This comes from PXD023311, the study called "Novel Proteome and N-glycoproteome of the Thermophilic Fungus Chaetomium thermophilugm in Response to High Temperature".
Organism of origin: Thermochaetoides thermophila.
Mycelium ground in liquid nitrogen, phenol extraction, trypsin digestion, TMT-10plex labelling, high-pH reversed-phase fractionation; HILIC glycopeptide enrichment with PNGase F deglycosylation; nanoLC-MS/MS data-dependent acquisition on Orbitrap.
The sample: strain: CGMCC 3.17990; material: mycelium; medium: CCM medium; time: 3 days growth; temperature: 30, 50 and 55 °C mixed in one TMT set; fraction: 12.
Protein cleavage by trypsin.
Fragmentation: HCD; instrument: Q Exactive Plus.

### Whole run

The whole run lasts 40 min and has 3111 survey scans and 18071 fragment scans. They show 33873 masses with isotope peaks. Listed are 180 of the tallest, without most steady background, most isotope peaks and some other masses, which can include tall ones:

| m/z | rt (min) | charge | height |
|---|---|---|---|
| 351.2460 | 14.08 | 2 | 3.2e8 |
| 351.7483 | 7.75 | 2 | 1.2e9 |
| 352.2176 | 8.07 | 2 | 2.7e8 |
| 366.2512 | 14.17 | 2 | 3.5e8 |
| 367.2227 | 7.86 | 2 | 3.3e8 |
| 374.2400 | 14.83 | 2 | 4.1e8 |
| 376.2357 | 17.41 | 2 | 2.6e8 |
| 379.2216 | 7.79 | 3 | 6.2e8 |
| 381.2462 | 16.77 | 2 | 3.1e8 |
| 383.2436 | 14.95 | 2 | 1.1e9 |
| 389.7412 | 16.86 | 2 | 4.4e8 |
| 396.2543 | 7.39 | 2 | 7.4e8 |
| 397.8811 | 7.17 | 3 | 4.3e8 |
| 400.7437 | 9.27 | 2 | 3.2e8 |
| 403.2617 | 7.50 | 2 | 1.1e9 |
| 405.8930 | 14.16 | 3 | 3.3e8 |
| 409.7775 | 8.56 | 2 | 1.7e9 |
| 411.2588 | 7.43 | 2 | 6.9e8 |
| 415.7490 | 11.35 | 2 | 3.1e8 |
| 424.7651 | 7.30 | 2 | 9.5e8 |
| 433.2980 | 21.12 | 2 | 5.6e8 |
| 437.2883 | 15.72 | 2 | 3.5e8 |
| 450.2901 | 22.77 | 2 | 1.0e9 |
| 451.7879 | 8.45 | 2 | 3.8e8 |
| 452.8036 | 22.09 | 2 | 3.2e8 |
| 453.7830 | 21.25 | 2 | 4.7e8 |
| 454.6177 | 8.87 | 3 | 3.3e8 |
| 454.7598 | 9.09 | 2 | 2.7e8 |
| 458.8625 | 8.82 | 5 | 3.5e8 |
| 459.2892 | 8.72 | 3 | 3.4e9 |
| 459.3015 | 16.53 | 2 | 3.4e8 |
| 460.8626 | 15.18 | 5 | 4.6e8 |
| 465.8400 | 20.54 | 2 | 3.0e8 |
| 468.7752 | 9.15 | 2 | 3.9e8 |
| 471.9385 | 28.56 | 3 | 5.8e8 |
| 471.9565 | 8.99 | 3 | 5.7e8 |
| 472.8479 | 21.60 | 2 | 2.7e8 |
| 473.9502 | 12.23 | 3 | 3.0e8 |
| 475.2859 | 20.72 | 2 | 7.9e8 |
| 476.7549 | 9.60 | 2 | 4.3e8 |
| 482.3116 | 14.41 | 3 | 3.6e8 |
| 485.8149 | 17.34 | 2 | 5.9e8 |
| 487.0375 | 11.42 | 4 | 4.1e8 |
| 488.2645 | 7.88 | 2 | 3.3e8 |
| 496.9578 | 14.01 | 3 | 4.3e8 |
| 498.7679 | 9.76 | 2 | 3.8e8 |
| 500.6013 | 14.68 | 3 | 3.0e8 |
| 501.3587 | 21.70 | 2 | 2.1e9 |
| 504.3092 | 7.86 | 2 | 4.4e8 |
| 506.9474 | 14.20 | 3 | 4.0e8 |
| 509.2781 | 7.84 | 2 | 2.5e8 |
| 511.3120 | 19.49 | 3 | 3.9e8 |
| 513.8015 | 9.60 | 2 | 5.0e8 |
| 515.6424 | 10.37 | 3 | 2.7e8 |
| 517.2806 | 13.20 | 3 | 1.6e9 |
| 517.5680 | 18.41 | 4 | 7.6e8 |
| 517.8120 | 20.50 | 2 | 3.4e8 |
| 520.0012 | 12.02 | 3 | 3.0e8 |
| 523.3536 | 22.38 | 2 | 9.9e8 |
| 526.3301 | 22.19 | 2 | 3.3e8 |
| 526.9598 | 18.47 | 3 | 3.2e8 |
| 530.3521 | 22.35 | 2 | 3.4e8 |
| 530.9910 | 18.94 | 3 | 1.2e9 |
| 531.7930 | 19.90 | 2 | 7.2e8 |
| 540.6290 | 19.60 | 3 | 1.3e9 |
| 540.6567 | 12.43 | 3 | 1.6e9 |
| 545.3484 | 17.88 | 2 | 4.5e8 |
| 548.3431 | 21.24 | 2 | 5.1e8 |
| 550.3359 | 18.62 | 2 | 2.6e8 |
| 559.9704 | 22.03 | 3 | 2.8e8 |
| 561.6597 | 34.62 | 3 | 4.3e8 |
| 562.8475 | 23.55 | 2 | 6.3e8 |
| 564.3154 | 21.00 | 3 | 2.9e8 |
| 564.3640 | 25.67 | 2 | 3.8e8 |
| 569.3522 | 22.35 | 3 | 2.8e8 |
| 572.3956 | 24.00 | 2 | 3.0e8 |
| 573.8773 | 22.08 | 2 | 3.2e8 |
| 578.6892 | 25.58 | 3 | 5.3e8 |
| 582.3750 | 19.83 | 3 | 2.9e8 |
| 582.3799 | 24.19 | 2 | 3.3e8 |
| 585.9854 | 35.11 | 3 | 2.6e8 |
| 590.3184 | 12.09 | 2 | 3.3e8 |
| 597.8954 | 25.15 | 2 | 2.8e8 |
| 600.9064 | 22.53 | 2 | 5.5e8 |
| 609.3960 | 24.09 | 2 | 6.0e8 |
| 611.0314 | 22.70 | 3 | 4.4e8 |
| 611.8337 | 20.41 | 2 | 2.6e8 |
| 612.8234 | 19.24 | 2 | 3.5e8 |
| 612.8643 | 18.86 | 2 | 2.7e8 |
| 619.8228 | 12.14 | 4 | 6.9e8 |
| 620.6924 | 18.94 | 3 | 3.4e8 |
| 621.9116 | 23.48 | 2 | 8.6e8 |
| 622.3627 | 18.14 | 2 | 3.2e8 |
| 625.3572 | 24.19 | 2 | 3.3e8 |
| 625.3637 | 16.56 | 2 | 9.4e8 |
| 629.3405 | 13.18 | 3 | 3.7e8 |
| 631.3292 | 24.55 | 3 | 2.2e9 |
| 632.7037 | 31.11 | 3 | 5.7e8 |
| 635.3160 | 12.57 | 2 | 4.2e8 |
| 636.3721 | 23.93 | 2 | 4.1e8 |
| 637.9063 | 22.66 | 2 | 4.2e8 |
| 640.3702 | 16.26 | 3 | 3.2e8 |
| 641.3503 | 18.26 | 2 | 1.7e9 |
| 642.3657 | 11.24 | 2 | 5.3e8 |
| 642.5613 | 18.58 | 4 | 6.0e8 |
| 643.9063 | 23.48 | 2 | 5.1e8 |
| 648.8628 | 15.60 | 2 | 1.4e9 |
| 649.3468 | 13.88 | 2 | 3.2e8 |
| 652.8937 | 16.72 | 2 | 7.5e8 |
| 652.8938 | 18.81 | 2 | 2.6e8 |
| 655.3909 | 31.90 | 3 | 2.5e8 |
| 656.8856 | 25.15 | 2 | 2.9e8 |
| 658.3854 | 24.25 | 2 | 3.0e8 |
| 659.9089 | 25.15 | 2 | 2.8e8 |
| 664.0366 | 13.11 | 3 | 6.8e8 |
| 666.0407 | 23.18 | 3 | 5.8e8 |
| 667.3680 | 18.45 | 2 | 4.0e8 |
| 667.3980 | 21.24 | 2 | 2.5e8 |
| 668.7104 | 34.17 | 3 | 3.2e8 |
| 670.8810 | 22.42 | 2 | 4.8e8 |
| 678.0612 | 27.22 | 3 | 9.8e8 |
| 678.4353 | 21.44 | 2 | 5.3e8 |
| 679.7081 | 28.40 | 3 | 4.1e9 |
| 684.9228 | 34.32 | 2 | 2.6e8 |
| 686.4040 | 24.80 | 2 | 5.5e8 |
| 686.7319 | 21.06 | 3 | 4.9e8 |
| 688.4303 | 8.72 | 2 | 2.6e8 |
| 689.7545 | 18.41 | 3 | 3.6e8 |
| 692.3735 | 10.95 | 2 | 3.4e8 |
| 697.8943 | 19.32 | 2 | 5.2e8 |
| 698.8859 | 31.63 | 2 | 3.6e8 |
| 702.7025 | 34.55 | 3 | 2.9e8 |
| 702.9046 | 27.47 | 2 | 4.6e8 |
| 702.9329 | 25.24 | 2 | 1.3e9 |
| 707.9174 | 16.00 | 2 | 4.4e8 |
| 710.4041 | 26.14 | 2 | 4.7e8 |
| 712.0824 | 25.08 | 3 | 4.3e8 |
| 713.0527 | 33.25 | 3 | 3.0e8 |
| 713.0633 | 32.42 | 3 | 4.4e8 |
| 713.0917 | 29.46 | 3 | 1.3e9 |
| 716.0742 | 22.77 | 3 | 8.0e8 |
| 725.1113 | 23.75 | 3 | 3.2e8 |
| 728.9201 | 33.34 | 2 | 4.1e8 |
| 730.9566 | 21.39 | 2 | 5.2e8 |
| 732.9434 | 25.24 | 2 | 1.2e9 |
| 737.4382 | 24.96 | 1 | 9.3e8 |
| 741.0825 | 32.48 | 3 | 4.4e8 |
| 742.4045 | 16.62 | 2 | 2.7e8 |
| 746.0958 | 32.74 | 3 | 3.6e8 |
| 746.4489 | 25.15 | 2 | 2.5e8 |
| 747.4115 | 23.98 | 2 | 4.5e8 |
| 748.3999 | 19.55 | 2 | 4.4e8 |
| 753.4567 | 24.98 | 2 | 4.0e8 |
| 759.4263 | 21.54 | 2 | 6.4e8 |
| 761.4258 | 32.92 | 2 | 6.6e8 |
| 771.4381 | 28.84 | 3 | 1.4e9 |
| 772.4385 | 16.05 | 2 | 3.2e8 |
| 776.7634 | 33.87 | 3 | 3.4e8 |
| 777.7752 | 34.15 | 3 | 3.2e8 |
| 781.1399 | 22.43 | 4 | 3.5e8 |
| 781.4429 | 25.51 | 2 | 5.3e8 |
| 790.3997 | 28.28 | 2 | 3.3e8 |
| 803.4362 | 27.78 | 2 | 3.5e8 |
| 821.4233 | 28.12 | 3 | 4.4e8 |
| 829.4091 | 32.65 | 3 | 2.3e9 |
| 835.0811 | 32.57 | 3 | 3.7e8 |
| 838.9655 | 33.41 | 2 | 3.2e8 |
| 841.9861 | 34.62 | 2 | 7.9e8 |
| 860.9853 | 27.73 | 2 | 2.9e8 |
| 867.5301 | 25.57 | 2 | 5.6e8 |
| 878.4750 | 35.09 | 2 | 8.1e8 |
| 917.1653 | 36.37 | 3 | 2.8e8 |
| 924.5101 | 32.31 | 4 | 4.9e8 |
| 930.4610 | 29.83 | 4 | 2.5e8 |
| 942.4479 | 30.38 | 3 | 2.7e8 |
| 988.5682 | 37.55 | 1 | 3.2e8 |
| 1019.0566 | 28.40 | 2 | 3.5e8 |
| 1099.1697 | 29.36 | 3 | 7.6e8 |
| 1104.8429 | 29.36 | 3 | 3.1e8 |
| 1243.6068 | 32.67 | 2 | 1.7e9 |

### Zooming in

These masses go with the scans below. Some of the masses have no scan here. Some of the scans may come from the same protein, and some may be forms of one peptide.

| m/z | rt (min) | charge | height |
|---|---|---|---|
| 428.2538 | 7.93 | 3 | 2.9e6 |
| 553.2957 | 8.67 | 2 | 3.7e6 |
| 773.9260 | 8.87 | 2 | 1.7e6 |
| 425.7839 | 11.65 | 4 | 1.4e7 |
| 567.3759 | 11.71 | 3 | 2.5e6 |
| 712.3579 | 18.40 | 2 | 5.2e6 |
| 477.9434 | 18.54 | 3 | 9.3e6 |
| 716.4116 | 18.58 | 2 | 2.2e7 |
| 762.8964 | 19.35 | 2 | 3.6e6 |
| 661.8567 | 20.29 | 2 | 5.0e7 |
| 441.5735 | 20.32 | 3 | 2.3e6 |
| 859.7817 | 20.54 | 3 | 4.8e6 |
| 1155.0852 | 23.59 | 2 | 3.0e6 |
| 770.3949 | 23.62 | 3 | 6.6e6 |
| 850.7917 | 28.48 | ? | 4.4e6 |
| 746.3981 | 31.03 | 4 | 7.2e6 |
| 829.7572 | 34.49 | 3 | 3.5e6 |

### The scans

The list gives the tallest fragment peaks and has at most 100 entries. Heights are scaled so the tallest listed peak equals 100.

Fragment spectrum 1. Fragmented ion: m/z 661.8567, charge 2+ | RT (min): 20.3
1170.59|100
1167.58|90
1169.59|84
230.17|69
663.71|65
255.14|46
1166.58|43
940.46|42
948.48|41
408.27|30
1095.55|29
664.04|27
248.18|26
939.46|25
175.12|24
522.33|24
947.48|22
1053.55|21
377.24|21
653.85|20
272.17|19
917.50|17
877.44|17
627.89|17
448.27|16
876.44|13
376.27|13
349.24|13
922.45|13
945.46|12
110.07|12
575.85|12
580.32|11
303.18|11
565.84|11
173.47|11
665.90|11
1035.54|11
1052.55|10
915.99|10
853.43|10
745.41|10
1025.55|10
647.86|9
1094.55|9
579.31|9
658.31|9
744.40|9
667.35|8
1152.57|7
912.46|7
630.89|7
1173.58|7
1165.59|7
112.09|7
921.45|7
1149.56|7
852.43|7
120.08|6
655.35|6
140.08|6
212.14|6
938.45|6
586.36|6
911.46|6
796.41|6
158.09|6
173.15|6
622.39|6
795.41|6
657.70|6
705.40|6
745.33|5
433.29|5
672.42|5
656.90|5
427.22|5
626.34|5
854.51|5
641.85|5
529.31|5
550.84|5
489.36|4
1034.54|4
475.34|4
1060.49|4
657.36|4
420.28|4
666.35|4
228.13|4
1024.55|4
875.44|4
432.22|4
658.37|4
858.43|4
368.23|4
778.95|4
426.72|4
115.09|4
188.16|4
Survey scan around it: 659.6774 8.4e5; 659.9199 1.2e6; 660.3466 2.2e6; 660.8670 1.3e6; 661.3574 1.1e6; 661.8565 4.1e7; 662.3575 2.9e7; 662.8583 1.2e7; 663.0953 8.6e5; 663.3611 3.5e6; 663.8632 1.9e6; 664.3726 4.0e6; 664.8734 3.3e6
Marked peaks: {"y1 +R": 175.12, "y2 +P": 272.17, "y5 +GSL": 529.31, "y7 +SQ": 744.40, "y8 +M": 875.44, "b1 +[+229.1629]-F": 377.24, "b2 +A": 448.27, "b3 +M": 579.31, "b4 +S": 666.35, "b7 +QGS": 938.45, "y1-NH3": 158.09, "y2-NH3": 255.14, "y3-NH3": 368.23, "a1": 349.24, "a2": 420.28, "imm(R-NH3)": 112.09, "imm(F)": 120.08, "tag ion": 230.17}
Sequence: [+229.1629]-FAMSQGSLPR - very likely, 90%

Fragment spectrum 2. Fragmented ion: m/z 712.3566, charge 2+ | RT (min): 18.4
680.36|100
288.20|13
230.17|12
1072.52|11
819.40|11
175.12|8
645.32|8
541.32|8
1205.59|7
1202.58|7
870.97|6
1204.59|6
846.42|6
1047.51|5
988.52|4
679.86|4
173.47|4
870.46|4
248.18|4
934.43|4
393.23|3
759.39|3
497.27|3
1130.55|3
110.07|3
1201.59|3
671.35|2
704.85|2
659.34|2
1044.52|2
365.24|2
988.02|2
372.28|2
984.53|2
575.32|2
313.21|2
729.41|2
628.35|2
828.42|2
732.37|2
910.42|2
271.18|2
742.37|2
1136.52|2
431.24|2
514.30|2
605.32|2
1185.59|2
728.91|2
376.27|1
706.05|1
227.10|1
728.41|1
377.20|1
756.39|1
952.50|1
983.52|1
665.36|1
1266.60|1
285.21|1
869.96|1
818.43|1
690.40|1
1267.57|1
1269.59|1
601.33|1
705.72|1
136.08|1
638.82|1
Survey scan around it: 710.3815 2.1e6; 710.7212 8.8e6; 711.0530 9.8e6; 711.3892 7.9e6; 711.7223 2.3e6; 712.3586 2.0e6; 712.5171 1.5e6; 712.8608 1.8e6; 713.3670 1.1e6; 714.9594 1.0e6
Marked peaks: {"y1 +R": 175.12, "y2 +I": 288.20, "y4 +PE": 514.30, "y5 +S": 601.33, "y6 +M": 732.37, "y7 +S": 819.40, "y8 +D": 934.43, "y9 +L": 1047.51, "b1 +[+229.1629]-M[+15.9949]": 377.20, "b3 +LD": 605.32, "b6 +SMS": 910.42, "b8 +PE": 1136.52, "y2-NH3": 271.18, "y4-NH3": 497.27, "b3-CH4SO": 541.32, "b4-CH4SO": 628.35, "b5-CH4SO": 759.39, "b6-CH4SO": 846.42, "b8-CH4SO": 1072.52, "b9-CH4SO": 1185.59, "parent-CH4SO++": 680.36, "tag ion": 230.17}
Sequence: [+229.1629]-M[+15.9949]LDSMSPEIR - near certain, 99%

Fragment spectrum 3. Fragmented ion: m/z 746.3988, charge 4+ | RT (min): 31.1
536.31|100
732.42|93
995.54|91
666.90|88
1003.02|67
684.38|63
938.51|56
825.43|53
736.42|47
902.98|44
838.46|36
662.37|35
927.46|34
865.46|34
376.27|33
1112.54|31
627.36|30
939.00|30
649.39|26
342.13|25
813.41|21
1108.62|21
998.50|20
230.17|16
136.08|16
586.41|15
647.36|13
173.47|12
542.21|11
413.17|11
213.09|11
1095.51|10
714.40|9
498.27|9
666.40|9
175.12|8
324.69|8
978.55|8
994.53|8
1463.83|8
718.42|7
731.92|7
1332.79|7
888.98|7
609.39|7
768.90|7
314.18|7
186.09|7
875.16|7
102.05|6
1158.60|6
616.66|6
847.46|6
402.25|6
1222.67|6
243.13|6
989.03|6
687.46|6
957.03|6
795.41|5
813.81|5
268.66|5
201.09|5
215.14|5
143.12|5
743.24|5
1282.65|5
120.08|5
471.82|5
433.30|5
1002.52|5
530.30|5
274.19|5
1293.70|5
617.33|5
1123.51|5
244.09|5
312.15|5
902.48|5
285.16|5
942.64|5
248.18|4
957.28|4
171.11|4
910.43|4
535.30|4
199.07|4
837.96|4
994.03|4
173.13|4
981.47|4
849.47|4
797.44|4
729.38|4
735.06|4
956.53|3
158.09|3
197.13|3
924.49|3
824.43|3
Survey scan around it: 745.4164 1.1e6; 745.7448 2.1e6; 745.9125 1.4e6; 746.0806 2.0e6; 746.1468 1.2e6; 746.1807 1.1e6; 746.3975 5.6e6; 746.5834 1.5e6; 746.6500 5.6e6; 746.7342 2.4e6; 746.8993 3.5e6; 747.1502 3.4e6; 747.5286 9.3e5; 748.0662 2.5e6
Marked peaks: {"y1 +K[+229.1629]": 376.27, "y2 +C[+57.0215]": 536.31, "y2++": 268.66, "y3 +L": 649.39, "y4 +S": 736.42, "y5 +E": 865.46, "y6 +I": 978.55, "b4": 942.64, "b4++": 471.82, "b6++ +FQ": 609.39, "b7 +D": 1332.79, "b7++": 666.90, "b8 +M": 1463.83, "b8++": 732.42, "b10++ +PD": 838.46, "b11++ +E": 902.98, "b13++ +AE": 1003.02, "y5-H2O": 847.46, "b16-H2O++": 1158.60, "int(EA)": 201.09, "int(PD)": 213.09, "int(LE-CO)": 215.14, "int(LE)": 243.13, "int(QD)": 244.09, "int(PDE)": 342.13, "int(PDEA)": 413.17, "int(PDEAE)": 542.21, "imm(E)": 102.05, "imm(F)": 120.08, "tag ion": 230.17}
Sequence: [+229.1629]-K[+229.1629]LLEFQDMPDEAEIESLC[+57.0215]K[+229.1629] - near certain, 99%

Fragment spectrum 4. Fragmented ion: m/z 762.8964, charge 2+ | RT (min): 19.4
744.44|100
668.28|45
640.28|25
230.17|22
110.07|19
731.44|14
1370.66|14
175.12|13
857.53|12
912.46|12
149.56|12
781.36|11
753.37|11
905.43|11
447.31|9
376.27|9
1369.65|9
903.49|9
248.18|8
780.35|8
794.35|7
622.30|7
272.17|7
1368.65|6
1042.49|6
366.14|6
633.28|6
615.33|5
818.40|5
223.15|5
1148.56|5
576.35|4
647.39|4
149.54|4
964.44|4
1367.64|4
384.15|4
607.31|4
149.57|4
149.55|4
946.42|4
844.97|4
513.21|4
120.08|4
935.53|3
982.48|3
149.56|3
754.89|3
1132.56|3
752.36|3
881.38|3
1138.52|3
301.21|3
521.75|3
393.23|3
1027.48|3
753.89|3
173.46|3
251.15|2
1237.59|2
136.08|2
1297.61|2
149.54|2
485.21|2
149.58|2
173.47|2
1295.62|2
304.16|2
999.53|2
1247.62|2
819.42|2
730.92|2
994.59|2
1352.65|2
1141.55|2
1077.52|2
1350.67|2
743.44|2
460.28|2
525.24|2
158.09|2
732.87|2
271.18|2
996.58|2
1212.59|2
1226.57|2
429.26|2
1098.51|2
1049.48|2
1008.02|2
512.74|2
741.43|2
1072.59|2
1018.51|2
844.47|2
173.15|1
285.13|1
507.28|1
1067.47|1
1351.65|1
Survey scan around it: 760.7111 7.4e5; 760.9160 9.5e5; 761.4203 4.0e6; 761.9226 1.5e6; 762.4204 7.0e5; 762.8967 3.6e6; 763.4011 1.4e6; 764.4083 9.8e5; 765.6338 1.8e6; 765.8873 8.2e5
Marked peaks: {"y1 +R": 175.12, "y7": 731.44, "y9 +GD": 903.49, "y10 +D": 1018.51, "y11 +N": 1132.56, "b1 +[+229.1629]-Y": 393.23, "b2 +N": 507.28, "b3 +D": 622.30, "b5 +GD": 794.35, "b6 +S": 881.38, "b8 +VS": 1067.47, "b9 +A": 1138.52, "b10 +V": 1237.59, "b11 +L": 1350.67, "y1-NH3": 158.09, "y2-NH3": 271.18, "b8-H2O": 1049.48, "parent-H2O++": 753.89, "imm(Y)": 136.08, "tag ion": 230.17}
Sequence: [+229.1629]-YNDGDSVSAVLR - very likely, 90%
Looks chimeric with: [+229.1629]-EC[+57.0215]NFPSIAVHSGISQEER, 3+, precursor 763.71. Ions: y2 304.16, b3 633.28, b4 780.35, y7 818.40, y8 905.43, b6 964.44, y9 1042.49, b7 1077.52, y10 1141.55, b8 1148.56, y11 1212.59, b9 1247.62

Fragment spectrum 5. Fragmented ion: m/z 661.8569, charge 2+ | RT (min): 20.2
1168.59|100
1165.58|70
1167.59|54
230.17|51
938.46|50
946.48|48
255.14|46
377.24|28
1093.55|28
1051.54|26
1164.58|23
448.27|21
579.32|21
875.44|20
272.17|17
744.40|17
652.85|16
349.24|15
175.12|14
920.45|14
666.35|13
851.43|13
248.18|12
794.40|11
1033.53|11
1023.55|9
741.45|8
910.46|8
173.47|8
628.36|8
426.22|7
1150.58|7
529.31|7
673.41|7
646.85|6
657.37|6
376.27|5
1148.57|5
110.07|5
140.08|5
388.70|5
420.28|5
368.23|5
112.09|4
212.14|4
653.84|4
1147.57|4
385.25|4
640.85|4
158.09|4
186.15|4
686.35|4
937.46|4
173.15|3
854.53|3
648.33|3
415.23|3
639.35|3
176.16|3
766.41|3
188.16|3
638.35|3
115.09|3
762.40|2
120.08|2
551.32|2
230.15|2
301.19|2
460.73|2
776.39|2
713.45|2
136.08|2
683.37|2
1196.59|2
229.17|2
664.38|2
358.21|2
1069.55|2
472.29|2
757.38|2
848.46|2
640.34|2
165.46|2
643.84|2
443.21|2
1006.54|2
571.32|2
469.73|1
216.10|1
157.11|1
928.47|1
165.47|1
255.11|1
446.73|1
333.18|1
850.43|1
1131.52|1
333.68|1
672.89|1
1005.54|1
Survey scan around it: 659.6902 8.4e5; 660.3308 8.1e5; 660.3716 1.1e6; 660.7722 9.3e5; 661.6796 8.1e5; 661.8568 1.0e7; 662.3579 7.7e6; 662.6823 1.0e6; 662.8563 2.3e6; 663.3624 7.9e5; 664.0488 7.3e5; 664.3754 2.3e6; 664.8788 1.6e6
Same precursor as scan 1 and at about the same time. The peaks in common include that scan's b3, b4, b7, y1, y2, y5, y7 and y8.
Marked peaks: {"y1 +R": 175.12, "y2 +P": 272.17, "y3 +L": 385.25, "y4 +S": 472.29, "y5 +G": 529.31, "y6 +Q": 657.37, "y7 +S": 744.40, "y8 +M": 875.44, "y9 +A": 946.48, "b1 +[+229.1629]-F": 377.24, "b2 +A": 448.27, "b3 +M": 579.32, "b4 +S": 666.35, "b5 +Q": 794.40, "b6 +G": 851.43, "b7 +S": 938.46, "b8 +L": 1051.54, "y1-H2O": 157.11, "y1-NH3": 158.09, "y2-NH3": 255.14, "y3-NH3": 368.23, "y6-H2O": 639.35, "y6-NH3": 640.34, "y9-H2O": 928.47, "b4-H2O": 648.33, "b5-H2O": 776.39, "b7-H2O": 920.45, "b8-H2O": 1033.53, "a1": 349.24, "a2": 420.28, "a3": 551.32, "a4": 638.35, "a5": 766.41, "a7": 910.46, "a8": 1023.55, "parent-H2O++": 652.85, "int(SQ)": 216.10, "imm(R-NH3)": 112.09, "imm(F)": 120.08, "tag ion": 230.17}
Sequence: [+229.1629]-FAMSQGSLPR - near certain, 99%

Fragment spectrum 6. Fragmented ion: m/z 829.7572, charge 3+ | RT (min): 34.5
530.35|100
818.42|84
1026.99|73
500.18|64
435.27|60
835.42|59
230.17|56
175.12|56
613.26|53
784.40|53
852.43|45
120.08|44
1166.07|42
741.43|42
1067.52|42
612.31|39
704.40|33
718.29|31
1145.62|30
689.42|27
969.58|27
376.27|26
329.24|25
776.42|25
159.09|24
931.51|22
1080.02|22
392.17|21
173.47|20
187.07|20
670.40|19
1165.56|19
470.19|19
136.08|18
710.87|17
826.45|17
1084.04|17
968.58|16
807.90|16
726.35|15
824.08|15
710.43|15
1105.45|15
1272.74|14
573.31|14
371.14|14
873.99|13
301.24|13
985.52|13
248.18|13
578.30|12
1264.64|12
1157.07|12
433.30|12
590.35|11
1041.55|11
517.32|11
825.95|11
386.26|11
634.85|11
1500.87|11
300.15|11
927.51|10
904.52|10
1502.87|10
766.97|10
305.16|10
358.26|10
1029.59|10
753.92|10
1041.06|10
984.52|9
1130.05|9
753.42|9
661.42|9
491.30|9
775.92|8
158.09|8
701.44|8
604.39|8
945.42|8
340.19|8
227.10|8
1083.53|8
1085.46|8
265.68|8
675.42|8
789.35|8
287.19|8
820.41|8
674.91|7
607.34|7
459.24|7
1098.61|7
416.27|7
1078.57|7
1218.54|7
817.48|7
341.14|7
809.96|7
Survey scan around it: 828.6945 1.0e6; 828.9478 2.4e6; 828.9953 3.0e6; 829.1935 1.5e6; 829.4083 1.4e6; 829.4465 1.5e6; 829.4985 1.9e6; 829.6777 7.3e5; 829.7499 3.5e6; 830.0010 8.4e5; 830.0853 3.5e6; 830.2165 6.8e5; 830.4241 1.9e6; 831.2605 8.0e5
Marked peaks: {"y1 +R": 175.12, "y3 +LF": 435.27, "y6 +FSD": 784.40, "y9 +PAD": 1067.52, "y10++ +R": 612.31, "y14++": 835.42, "y18++": 1080.02, "b1 +[+229.1629]-V": 329.24, "b2 +S": 416.27, "b3 +T": 517.32, "b5 +WD": 818.42, "b6 +I": 931.51, "b7 +F": 1078.57, "b9 +AD": 1264.64, "b10++ +R": 710.87, "b13++ +PAD": 852.43, "b16++ +FSD": 1026.99, "b17++ +L": 1083.53, "b18++ +F": 1157.07, "y1-NH3": 158.09, "y2-NH3": 305.16, "a1": 301.24, "parent-NH3+++": 824.08, "imm(F)": 120.08, "imm(W)": 159.09, "tag ion": 230.17, "b17++ 13C": 1084.04}
Sequence: [+229.1629]-VSTWDIFADRPADFSDLFR - near certain, 98%

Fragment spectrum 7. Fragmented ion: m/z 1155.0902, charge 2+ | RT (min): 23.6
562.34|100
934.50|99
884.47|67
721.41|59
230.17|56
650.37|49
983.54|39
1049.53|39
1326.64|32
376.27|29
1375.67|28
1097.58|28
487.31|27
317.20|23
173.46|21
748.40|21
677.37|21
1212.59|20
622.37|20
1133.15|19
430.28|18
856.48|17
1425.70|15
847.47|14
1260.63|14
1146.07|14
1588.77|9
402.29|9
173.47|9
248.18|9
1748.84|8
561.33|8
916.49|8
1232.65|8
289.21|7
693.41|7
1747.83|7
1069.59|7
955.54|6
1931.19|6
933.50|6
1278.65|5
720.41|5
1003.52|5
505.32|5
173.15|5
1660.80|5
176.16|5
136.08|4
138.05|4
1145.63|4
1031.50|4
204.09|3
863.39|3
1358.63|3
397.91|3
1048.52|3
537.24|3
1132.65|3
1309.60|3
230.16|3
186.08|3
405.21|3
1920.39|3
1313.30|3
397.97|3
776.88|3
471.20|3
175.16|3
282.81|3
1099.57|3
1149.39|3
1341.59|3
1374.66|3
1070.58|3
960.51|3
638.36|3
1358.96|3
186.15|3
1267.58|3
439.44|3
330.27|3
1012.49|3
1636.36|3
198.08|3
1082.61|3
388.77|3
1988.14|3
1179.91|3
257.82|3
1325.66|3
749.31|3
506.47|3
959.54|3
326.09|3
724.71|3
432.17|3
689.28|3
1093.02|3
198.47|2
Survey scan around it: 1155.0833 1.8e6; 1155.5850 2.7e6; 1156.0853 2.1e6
Marked peaks: {"y1 +K[+229.1629]": 376.27, "y2 +E": 505.32, "y3 +G": 562.34, "y4 +D": 677.37, "y5 +A": 748.40, "y6 +V": 847.47, "y7 +S": 934.50, "y8 +N[+0.9840]": 1049.53, "y9 +Y": 1212.59, "y10 +N": 1326.64, "y11 +V": 1425.70, "y12 +Y": 1588.77, "b1 +[+229.1629]-S": 317.20, "b2 +L": 430.28, "b3 +G": 487.31, "b4 +Y": 650.37, "b5 +A": 721.41, "b6 +Y": 884.47, "b7 +V": 983.54, "b8 +N": 1097.58, "b9 +Y": 1260.63, "b10 +N[+0.9840]": 1375.67, "b14": 1747.83, "y7-H2O": 916.49, "y10-NH3": 1309.60, "b10-NH3": 1358.63, "a1": 289.21, "a2": 402.29, "a4": 622.37, "a5": 693.41, "a6": 856.48, "a7": 955.54, "a8": 1069.59, "a9": 1232.65, "parent-H2O++": 1146.07, "int(LGYA)": 405.21, "imm(Y)": 136.08, "tag ion": 230.17, "b14 13C": 1748.84}
Sequence: [+229.1629]-SLGYAYVNYN[+0.9840]SVADGEK[+229.1629] - near certain, 99%

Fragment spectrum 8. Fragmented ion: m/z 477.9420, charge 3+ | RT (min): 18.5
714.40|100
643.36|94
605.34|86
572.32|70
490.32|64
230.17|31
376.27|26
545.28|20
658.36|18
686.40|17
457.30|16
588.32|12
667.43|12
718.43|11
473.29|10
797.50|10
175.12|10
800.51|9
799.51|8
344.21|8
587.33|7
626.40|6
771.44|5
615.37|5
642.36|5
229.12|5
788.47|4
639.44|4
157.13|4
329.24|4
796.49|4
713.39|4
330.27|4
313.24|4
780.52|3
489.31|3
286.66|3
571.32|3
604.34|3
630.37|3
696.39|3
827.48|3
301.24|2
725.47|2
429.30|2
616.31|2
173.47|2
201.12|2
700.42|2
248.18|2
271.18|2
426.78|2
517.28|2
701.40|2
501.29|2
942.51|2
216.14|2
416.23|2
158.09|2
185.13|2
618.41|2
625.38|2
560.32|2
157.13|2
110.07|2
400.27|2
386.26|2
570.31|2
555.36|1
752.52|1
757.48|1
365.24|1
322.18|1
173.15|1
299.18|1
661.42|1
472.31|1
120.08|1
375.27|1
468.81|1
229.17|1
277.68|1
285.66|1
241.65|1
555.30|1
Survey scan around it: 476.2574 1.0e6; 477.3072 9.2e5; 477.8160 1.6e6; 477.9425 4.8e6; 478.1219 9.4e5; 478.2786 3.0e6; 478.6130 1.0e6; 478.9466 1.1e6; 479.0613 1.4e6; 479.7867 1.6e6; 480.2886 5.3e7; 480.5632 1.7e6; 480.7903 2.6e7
Marked peaks: {"y1 +K[+229.1629]": 376.27, "y2 +N": 490.32, "y3 +D": 605.34, "y4 +I": 718.43, "b1 +[+229.1629]-N": 344.21, "b2 +L": 457.30, "b3 +D": 572.32, "b4 +A": 643.36, "b5 +A": 714.40, "b6 +I": 827.48, "b7 +D": 942.51, "y2-H2O": 472.31, "y2-NH3": 473.29, "y3-H2O": 587.33, "y3-NH3": 588.32, "y4-H2O": 700.42, "y4-NH3": 701.40, "b3-NH3": 555.30, "b5-H2O": 696.39, "a2": 429.30, "a5": 686.40, "int(AI-CO)": 157.13, "int(AI)": 185.13, "int(LD-CO)": 201.12, "int(LD)": 229.12, "tag ion": 230.17}
Sequence: [+229.1629]-NLDAAIDNK[+229.1629] - near certain, 99%

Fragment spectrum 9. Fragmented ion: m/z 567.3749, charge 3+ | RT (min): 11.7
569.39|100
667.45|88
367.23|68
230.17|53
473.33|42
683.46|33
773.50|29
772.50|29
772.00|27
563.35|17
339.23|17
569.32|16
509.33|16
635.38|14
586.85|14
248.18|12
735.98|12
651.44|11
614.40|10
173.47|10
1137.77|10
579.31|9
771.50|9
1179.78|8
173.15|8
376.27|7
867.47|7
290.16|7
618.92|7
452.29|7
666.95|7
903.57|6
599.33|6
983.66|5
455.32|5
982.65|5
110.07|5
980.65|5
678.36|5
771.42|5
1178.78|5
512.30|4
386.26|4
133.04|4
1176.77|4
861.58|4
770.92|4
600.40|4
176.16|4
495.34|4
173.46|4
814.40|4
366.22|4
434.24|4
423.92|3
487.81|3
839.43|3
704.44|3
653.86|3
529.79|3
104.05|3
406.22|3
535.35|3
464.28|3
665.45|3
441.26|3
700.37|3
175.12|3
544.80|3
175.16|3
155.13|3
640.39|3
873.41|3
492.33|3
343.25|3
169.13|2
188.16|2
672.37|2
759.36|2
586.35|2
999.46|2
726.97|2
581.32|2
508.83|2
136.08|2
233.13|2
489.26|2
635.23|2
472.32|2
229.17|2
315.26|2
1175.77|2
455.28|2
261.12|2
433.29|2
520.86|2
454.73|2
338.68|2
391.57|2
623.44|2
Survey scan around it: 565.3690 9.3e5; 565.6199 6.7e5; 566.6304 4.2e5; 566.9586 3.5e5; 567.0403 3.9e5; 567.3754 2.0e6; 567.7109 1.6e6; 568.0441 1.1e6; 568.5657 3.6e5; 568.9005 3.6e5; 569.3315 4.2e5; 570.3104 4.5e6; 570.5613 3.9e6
Marked peaks: {"y1 +K[+229.1629]": 376.27, "y2 +P": 473.33, "y4 +PL": 683.46, "y5++ +K[+229.1629]": 520.86, "y6 +P": 1137.77, "y6++": 569.39, "y7++ +V": 618.92, "y8++ +P": 667.45, "b1 +[+229.1629]-H": 367.23, "b2 +P": 464.28, "b3 +V": 563.35, "b5++ +PK[+229.1629]": 509.33, "b7++ +PL": 614.40, "y2-H2O": 455.32, "y4-H2O": 665.45, "a1": 339.23, "a3": 535.35, "int(PVPK[+229.1629])": 651.44, "int(PVPK[+229.1629]PL)": 861.58, "imm(H)": 110.07, "tag ion": 230.17}
Sequence: [+229.1629]-HPVPK[+229.1629]PLPK[+229.1629] - near certain, 99%

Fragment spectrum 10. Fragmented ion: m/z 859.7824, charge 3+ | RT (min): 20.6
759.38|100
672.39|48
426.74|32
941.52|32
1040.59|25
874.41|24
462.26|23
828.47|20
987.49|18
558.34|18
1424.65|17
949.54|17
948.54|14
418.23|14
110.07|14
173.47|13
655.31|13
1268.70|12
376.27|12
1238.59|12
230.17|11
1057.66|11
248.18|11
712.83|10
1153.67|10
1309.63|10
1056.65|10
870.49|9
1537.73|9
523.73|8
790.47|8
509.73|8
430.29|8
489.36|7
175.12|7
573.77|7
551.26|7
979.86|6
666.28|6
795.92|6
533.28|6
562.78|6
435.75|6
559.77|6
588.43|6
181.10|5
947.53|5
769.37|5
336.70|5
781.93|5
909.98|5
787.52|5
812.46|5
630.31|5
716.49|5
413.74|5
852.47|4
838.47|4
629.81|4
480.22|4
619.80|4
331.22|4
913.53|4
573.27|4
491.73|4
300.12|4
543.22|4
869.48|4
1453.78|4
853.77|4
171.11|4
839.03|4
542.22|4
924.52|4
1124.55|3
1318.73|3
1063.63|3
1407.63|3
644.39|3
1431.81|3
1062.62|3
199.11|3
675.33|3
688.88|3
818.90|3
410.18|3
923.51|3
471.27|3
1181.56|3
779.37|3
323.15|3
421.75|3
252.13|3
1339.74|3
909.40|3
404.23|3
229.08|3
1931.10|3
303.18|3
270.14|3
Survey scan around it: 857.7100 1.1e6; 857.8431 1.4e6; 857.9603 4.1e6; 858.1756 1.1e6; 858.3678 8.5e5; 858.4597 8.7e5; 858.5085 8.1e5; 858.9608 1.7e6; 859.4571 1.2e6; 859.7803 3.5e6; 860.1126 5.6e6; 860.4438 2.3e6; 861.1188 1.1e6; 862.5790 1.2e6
Marked peaks: {"y1 +R": 175.12, "y2 +Q": 303.18, "y4 +MV": 533.28, "y6 +PE": 759.38, "y7 +D": 874.41, "y8 +L": 987.49, "y9 +H": 1124.55, "y9++": 562.78, "y10 +G": 1181.56, "y11 +G": 1238.59, "y11++": 619.80, "y12 +A": 1309.63, "y12++": 655.31, "y13 +N[+0.9840]": 1424.65, "y13++": 712.83, "y14 +I": 1537.73, "y14++": 769.37, "y15++ +V": 818.90, "b1 +[+229.1629]-T": 331.22, "b2 +V": 430.29, "b3 +Q": 558.34, "b4 +N": 672.39, "b6 +PT": 870.49, "b7 +A": 941.52, "b8 +V": 1040.59, "b9 +I": 1153.67, "b10 +N[+0.9840]": 1268.70, "b11 +A": 1339.74, "b13 +GG": 1453.78, "b14++ +H": 795.92, "b15++ +L": 852.47, "b16++ +D": 909.98, "y13-NH3": 1407.63, "b7-H2O": 923.51, "a4": 644.39, "a7": 913.53, "parent-H2O+++": 853.77, "int(AV)": 171.11, "int(PT-H2O)": 181.10, "int(PT)": 199.11, "int(PTA-H2O)": 252.13, "int(PTA)": 270.14, "int(AGGH)": 323.15, "imm(H)": 110.07, "tag ion": 230.17, "b7-H2O 13C": 924.52}
Sequence: [+229.1629]-TVQNPTAVIN[+0.9840]AGGHLDPEMVQR - near certain, 99%

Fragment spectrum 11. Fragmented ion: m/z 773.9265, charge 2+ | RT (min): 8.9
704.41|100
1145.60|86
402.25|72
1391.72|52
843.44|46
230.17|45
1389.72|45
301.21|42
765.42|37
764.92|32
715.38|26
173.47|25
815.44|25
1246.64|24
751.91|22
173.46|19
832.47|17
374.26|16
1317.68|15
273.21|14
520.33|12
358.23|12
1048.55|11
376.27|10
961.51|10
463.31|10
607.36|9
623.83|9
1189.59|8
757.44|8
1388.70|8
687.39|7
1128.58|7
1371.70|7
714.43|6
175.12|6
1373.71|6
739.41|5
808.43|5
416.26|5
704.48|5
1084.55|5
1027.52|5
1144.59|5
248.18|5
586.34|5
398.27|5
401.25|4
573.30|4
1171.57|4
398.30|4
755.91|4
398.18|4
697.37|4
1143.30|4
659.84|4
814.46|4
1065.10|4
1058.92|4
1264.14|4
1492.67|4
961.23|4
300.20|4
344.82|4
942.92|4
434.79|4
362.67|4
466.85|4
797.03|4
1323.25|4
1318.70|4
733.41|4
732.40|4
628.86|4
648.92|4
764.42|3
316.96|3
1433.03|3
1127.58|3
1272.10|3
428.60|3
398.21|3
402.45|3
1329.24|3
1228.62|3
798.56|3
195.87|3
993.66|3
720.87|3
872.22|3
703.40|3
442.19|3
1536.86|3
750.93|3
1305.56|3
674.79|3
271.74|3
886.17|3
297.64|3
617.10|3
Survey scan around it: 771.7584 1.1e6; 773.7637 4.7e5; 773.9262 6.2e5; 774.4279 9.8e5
Marked peaks: {"y1 +K[+229.1629]": 376.27, "y2 +S": 463.31, "y3 +G": 520.33, "y4 +S": 607.36, "y5 +P": 704.41, "y6 +Q": 832.47, "y7 +E": 961.51, "y8 +S": 1048.55, "y9 +P": 1145.60, "y9++": 573.30, "y10 +T": 1246.64, "y10++": 623.83, "b1 +[+229.1629]-A": 301.21, "b2 +T": 402.25, "b4 +PS": 586.34, "b5 +E": 715.38, "b6 +Q": 843.44, "b8 +PS": 1027.52, "b9 +G": 1084.55, "b10 +S": 1171.57, "y5-NH3": 687.39, "y6-H2O": 814.46, "y6-NH3": 815.44, "y9-H2O": 1127.58, "y9-NH3": 1128.58, "y10-H2O": 1228.62, "b5-H2O": 697.37, "a1": 273.21, "a2": 374.26, "parent-H2O++": 764.92, "int(PSEQ)": 442.19, "tag ion": 230.17, "parent-H2O++ 13C": 765.42}
Sequence: [+229.1629]-ATPSEQPSGSK[+229.1629] - near certain, 99%

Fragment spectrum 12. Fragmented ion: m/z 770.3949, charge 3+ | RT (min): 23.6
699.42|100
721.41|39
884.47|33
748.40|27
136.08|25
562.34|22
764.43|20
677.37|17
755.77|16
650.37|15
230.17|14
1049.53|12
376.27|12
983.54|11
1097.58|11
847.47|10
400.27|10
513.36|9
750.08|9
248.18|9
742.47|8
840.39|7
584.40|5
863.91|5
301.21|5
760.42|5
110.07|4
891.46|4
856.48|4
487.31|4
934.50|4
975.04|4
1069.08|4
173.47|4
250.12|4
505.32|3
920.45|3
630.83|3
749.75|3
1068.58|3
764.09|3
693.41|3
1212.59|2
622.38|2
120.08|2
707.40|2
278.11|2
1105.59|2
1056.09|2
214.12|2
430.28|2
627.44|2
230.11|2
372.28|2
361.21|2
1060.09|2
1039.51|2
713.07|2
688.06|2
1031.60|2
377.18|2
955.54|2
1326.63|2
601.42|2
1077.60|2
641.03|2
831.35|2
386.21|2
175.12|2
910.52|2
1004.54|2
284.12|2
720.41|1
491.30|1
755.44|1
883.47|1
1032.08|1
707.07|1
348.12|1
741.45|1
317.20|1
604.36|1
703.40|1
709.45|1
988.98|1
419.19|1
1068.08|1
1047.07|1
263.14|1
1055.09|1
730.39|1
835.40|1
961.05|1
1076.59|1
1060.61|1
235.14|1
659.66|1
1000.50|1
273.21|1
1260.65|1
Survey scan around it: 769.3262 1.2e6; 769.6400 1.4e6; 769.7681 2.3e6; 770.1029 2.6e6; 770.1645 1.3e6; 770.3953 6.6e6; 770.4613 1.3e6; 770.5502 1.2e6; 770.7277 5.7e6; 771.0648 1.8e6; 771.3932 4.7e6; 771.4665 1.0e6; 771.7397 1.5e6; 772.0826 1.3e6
The same neutral mass as scan 7, in a different charge state and at about the same time. Recurring here: scan 7's y3, y4, y5, y6, y7, y8, y9 and y10.
Marked peaks: {"y1 +K[+229.1629]": 376.27, "y2 +E": 505.32, "y3 +G": 562.34, "y4 +D": 677.37, "y5 +A": 748.40, "y6 +V": 847.47, "y7 +S": 934.50, "y8 +N[+0.9840]": 1049.53, "y9 +Y": 1212.59, "y10 +N": 1326.63, "b1 +[+229.1629]-S": 317.20, "b2 +L": 430.28, "b3 +G": 487.31, "b4 +Y": 650.37, "b5 +A": 721.41, "b6 +Y": 884.47, "b7 +V": 983.54, "b8 +N": 1097.58, "b9 +Y": 1260.65, "y5-H2O": 730.39, "b5-H2O": 703.40, "a4": 622.38, "a5": 693.41, "a6": 856.48, "a7": 955.54, "int(VN)": 214.12, "int(YV-CO)": 235.14, "int(NY-CO)": 250.12, "int(YV)": 263.14, "int(NY)": 278.11, "int(YVN)": 377.18, "imm(Y)": 136.08, "tag ion": 230.17}
Sequence: [+229.1629]-SLGYAYVNYN[+0.9840]SVADGEK[+229.1629] - near certain, 99%

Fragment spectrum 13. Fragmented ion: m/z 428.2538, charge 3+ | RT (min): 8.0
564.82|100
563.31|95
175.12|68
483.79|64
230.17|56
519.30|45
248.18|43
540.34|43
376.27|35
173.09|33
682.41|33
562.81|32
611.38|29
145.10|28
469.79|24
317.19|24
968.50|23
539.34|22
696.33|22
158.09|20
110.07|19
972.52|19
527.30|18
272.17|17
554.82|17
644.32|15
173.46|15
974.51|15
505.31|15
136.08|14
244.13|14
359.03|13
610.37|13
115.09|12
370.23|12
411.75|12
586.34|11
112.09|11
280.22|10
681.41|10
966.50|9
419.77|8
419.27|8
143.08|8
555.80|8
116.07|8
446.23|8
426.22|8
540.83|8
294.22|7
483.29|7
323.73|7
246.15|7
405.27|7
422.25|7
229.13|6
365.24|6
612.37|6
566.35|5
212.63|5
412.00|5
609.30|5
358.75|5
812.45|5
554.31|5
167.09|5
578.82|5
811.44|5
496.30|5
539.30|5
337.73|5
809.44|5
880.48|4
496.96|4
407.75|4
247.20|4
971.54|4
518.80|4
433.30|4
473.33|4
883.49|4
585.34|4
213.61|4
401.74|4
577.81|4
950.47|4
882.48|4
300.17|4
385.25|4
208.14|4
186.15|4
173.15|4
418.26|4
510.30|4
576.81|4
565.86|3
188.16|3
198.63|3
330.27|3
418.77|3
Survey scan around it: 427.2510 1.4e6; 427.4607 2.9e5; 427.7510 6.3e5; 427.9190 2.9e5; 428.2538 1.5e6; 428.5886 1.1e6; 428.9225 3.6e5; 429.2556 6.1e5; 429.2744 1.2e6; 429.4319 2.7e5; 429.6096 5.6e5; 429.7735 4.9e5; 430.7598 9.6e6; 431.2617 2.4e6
Marked peaks: {"y1 +R": 175.12, "y2 +A": 246.15, "y3 +A": 317.19, "y4 +E": 446.23, "y5 +Y": 609.30, "y6 +S": 696.33, "b1++ +[+229.1629]-K[+229.1629]": 294.22, "b2++ +S": 337.73, "b3++ +Y": 419.27, "b4++ +E": 483.79, "b5++ +A": 519.30, "b6++ +A": 554.82, "y1-NH3": 158.09, "y2-NH3": 229.13, "y3-NH3": 300.17, "b5-H2O++": 510.30, "parent-H2O+++": 422.25, "imm(R-NH3)": 112.09, "imm(Y)": 136.08, "tag ion": 230.17, "b3++ 13C": 419.77}
Sequence: [+229.1629]-K[+229.1629]SYEAAR - near certain, 99%

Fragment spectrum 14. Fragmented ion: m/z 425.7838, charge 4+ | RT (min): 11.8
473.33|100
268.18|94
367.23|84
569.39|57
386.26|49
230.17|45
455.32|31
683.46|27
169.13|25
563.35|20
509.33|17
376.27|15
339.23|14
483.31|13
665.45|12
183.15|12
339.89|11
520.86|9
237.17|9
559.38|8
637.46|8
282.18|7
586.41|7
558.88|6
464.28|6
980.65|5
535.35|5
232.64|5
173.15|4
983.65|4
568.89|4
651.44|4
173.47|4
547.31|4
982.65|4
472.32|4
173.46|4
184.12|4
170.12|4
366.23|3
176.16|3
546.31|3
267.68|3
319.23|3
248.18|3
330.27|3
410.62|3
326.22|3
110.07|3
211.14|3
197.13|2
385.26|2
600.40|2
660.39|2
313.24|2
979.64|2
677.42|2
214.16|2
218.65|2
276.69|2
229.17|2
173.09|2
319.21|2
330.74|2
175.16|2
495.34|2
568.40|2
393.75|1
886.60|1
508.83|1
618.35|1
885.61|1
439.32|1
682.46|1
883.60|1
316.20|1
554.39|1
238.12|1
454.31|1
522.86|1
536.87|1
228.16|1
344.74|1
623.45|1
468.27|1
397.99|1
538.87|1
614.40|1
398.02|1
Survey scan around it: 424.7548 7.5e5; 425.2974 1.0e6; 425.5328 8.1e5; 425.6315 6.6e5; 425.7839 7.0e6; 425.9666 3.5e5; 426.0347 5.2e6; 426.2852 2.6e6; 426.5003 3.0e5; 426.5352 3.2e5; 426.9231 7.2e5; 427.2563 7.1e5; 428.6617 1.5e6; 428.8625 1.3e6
Same neutral mass as scan 9, at another charge and at about the same time. Recurring here: scan 9's b3, b5++, b7++, y1, y2, y4, y5++ and y6++.
Marked peaks: {"y1 +K[+229.1629]": 376.27, "y2 +P": 473.33, "y2++": 237.17, "y3 +L": 586.41, "y4 +P": 683.46, "y5++ +K[+229.1629]": 520.86, "y6++ +P": 569.39, "b1 +[+229.1629]-H": 367.23, "b1++": 184.12, "b2 +P": 464.28, "b2++": 232.64, "b3 +V": 563.35, "b3++": 282.18, "b5++ +PK[+229.1629]": 509.33, "b5+++": 339.89, "b7++ +PL": 614.40, "y2-H2O": 455.32, "y3-H2O": 568.40, "y4-H2O": 665.45, "a1": 339.23, "a3": 535.35, "int(PV-CO)": 169.13, "int(PL-CO)": 183.15, "int(PV)": 197.13, "int(PL)": 211.14, "int(VPK[+229.1629])": 554.39, "int(PVPK[+229.1629])": 651.44, "imm(H)": 110.07, "tag ion": 230.17}
Sequence: [+229.1629]-HPVPK[+229.1629]PLPK[+229.1629] - near certain, 99%

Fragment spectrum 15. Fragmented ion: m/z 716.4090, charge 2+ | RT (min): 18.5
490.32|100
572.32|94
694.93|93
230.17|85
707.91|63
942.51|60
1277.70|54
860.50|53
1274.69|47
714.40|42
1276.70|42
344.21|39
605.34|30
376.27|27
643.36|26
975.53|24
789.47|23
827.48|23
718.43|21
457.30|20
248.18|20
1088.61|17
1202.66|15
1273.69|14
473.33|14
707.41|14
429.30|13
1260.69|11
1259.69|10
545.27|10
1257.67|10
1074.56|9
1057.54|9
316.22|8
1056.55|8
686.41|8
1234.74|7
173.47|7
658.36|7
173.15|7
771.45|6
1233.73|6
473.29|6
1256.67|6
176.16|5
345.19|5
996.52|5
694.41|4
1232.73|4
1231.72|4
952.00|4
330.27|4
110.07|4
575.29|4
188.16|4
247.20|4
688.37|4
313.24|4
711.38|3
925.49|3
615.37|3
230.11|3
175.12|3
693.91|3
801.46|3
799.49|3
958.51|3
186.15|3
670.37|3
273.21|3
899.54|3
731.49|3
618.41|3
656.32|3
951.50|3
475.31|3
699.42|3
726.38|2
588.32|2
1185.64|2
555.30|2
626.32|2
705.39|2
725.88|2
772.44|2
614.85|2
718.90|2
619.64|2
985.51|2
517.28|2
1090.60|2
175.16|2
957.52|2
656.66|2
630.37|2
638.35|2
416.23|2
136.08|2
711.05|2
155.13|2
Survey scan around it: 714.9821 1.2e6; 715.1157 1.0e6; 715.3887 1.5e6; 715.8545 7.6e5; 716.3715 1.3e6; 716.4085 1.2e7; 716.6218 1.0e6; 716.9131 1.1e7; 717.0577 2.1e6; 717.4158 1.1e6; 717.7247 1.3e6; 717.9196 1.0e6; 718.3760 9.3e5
Same neutral mass as scan 8, at another charge and at about the same time. Shared peaks include that scan's b4, b5, b6, b7, y1, y2, y3 and y4.
Marked peaks: {"y1 +K[+229.1629]": 376.27, "y2 +N": 490.32, "y3 +D": 605.34, "y4 +I": 718.43, "y5 +A": 789.47, "y6 +A": 860.50, "y7 +D": 975.53, "y8 +L": 1088.61, "b1 +[+229.1629]-N": 344.21, "b2 +L": 457.30, "b3 +D": 572.32, "b4 +A": 643.36, "b5 +A": 714.40, "b6 +I": 827.48, "b7 +D": 942.51, "b8 +N": 1056.55, "y2-NH3": 473.29, "y3-NH3": 588.32, "y5-H2O": 771.45, "y5-NH3": 772.44, "y7-H2O": 957.52, "y7-NH3": 958.51, "b3-NH3": 555.30, "b7-NH3": 925.49, "a1": 316.22, "a2": 429.30, "a5": 686.41, "a6": 799.49, "parent-H2O++": 707.41, "tag ion": 230.17}
Sequence: [+229.1629]-NLDAAIDNK[+229.1629] - near certain, 99%

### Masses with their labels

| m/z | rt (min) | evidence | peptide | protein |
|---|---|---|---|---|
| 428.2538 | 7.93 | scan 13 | [+229.1629]-K[+229.1629]SYEAAR | Polyadenylate-binding protein (G0SAP2) |
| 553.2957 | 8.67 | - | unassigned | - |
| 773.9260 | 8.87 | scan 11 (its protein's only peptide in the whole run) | [+229.1629]-ATPSEQPSGSK[+229.1629] | FCP1 homology domain-containing protein (G0SCE0) (rests on one peptide) |
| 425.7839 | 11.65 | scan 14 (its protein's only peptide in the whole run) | [+229.1629]-HPVPK[+229.1629]PLPK[+229.1629] | Coenzyme A synthetase-like protein (G0SEG5) (rests on one peptide) |
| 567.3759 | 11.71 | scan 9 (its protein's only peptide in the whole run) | [+229.1629]-HPVPK[+229.1629]PLPK[+229.1629] | Coenzyme A synthetase-like protein (G0SEG5) (rests on one peptide) |
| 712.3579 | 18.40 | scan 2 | [+229.1629]-M[+15.9949]LDSMSPEIR | MIF4G domain-containing protein (G0SFP0) |
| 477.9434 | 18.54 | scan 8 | [+229.1629]-NLDAAIDNK[+229.1629] | Polyadenylate-binding protein (G0SAP2) |
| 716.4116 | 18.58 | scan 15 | [+229.1629]-NLDAAIDNK[+229.1629] | Polyadenylate-binding protein (G0SAP2) |
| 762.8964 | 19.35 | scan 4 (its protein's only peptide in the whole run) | [+229.1629]-YNDGDSVSAVLR | Zinc transporter (G0SGC4) (rests on one peptide) |
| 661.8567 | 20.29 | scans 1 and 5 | [+229.1629]-FAMSQGSLPR | MIF4G domain-containing protein (G0SFP0) |
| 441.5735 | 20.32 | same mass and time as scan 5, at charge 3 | [+229.1629]-FAMSQGSLPR | MIF4G domain-containing protein (G0SFP0) |
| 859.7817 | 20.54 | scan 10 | [+229.1629]-TVQNPTAVIN[+0.9840]AGGHLDPEMVQR | MIF4G domain-containing protein (G0SFP0) |
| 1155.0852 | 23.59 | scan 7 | [+229.1629]-SLGYAYVNYN[+0.9840]SVADGEK[+229.1629] | Polyadenylate-binding protein (G0SAP2) |
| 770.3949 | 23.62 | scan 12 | [+229.1629]-SLGYAYVNYN[+0.9840]SVADGEK[+229.1629] | Polyadenylate-binding protein (G0SAP2) |
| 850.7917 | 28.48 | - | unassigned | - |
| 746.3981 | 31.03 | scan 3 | [+229.1629]-K[+229.1629]LLEFQDMPDEAEIESLC[+57.0215]K[+229.1629] | MIF4G domain-containing protein (G0SFP0) |
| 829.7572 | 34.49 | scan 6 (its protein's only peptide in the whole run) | [+229.1629]-VSTWDIFADRPADFSDLFR | Pre-mRNA-splicing factor (G0SFN9) (rests on one peptide) |

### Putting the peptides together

- Scans 1, 2, 3, 5 and 10: 4 peptides of MIF4G domain-containing protein (CTHT_0071550, G0SFP0, Chaetomium thermophilum). These scans cover residues 1081-1090, 1173-1194, 1259-1268 and 1358-1376 of its 1608 residues.
- Scans 7, 8, 12, 13 and 15: 3 peptides of Polyadenylate-binding protein (CTHT_0042990, G0SAP2, Chaetomium thermophilum). These scans cover residues 108-124, 162-170 and 336-342 of its 777 residues.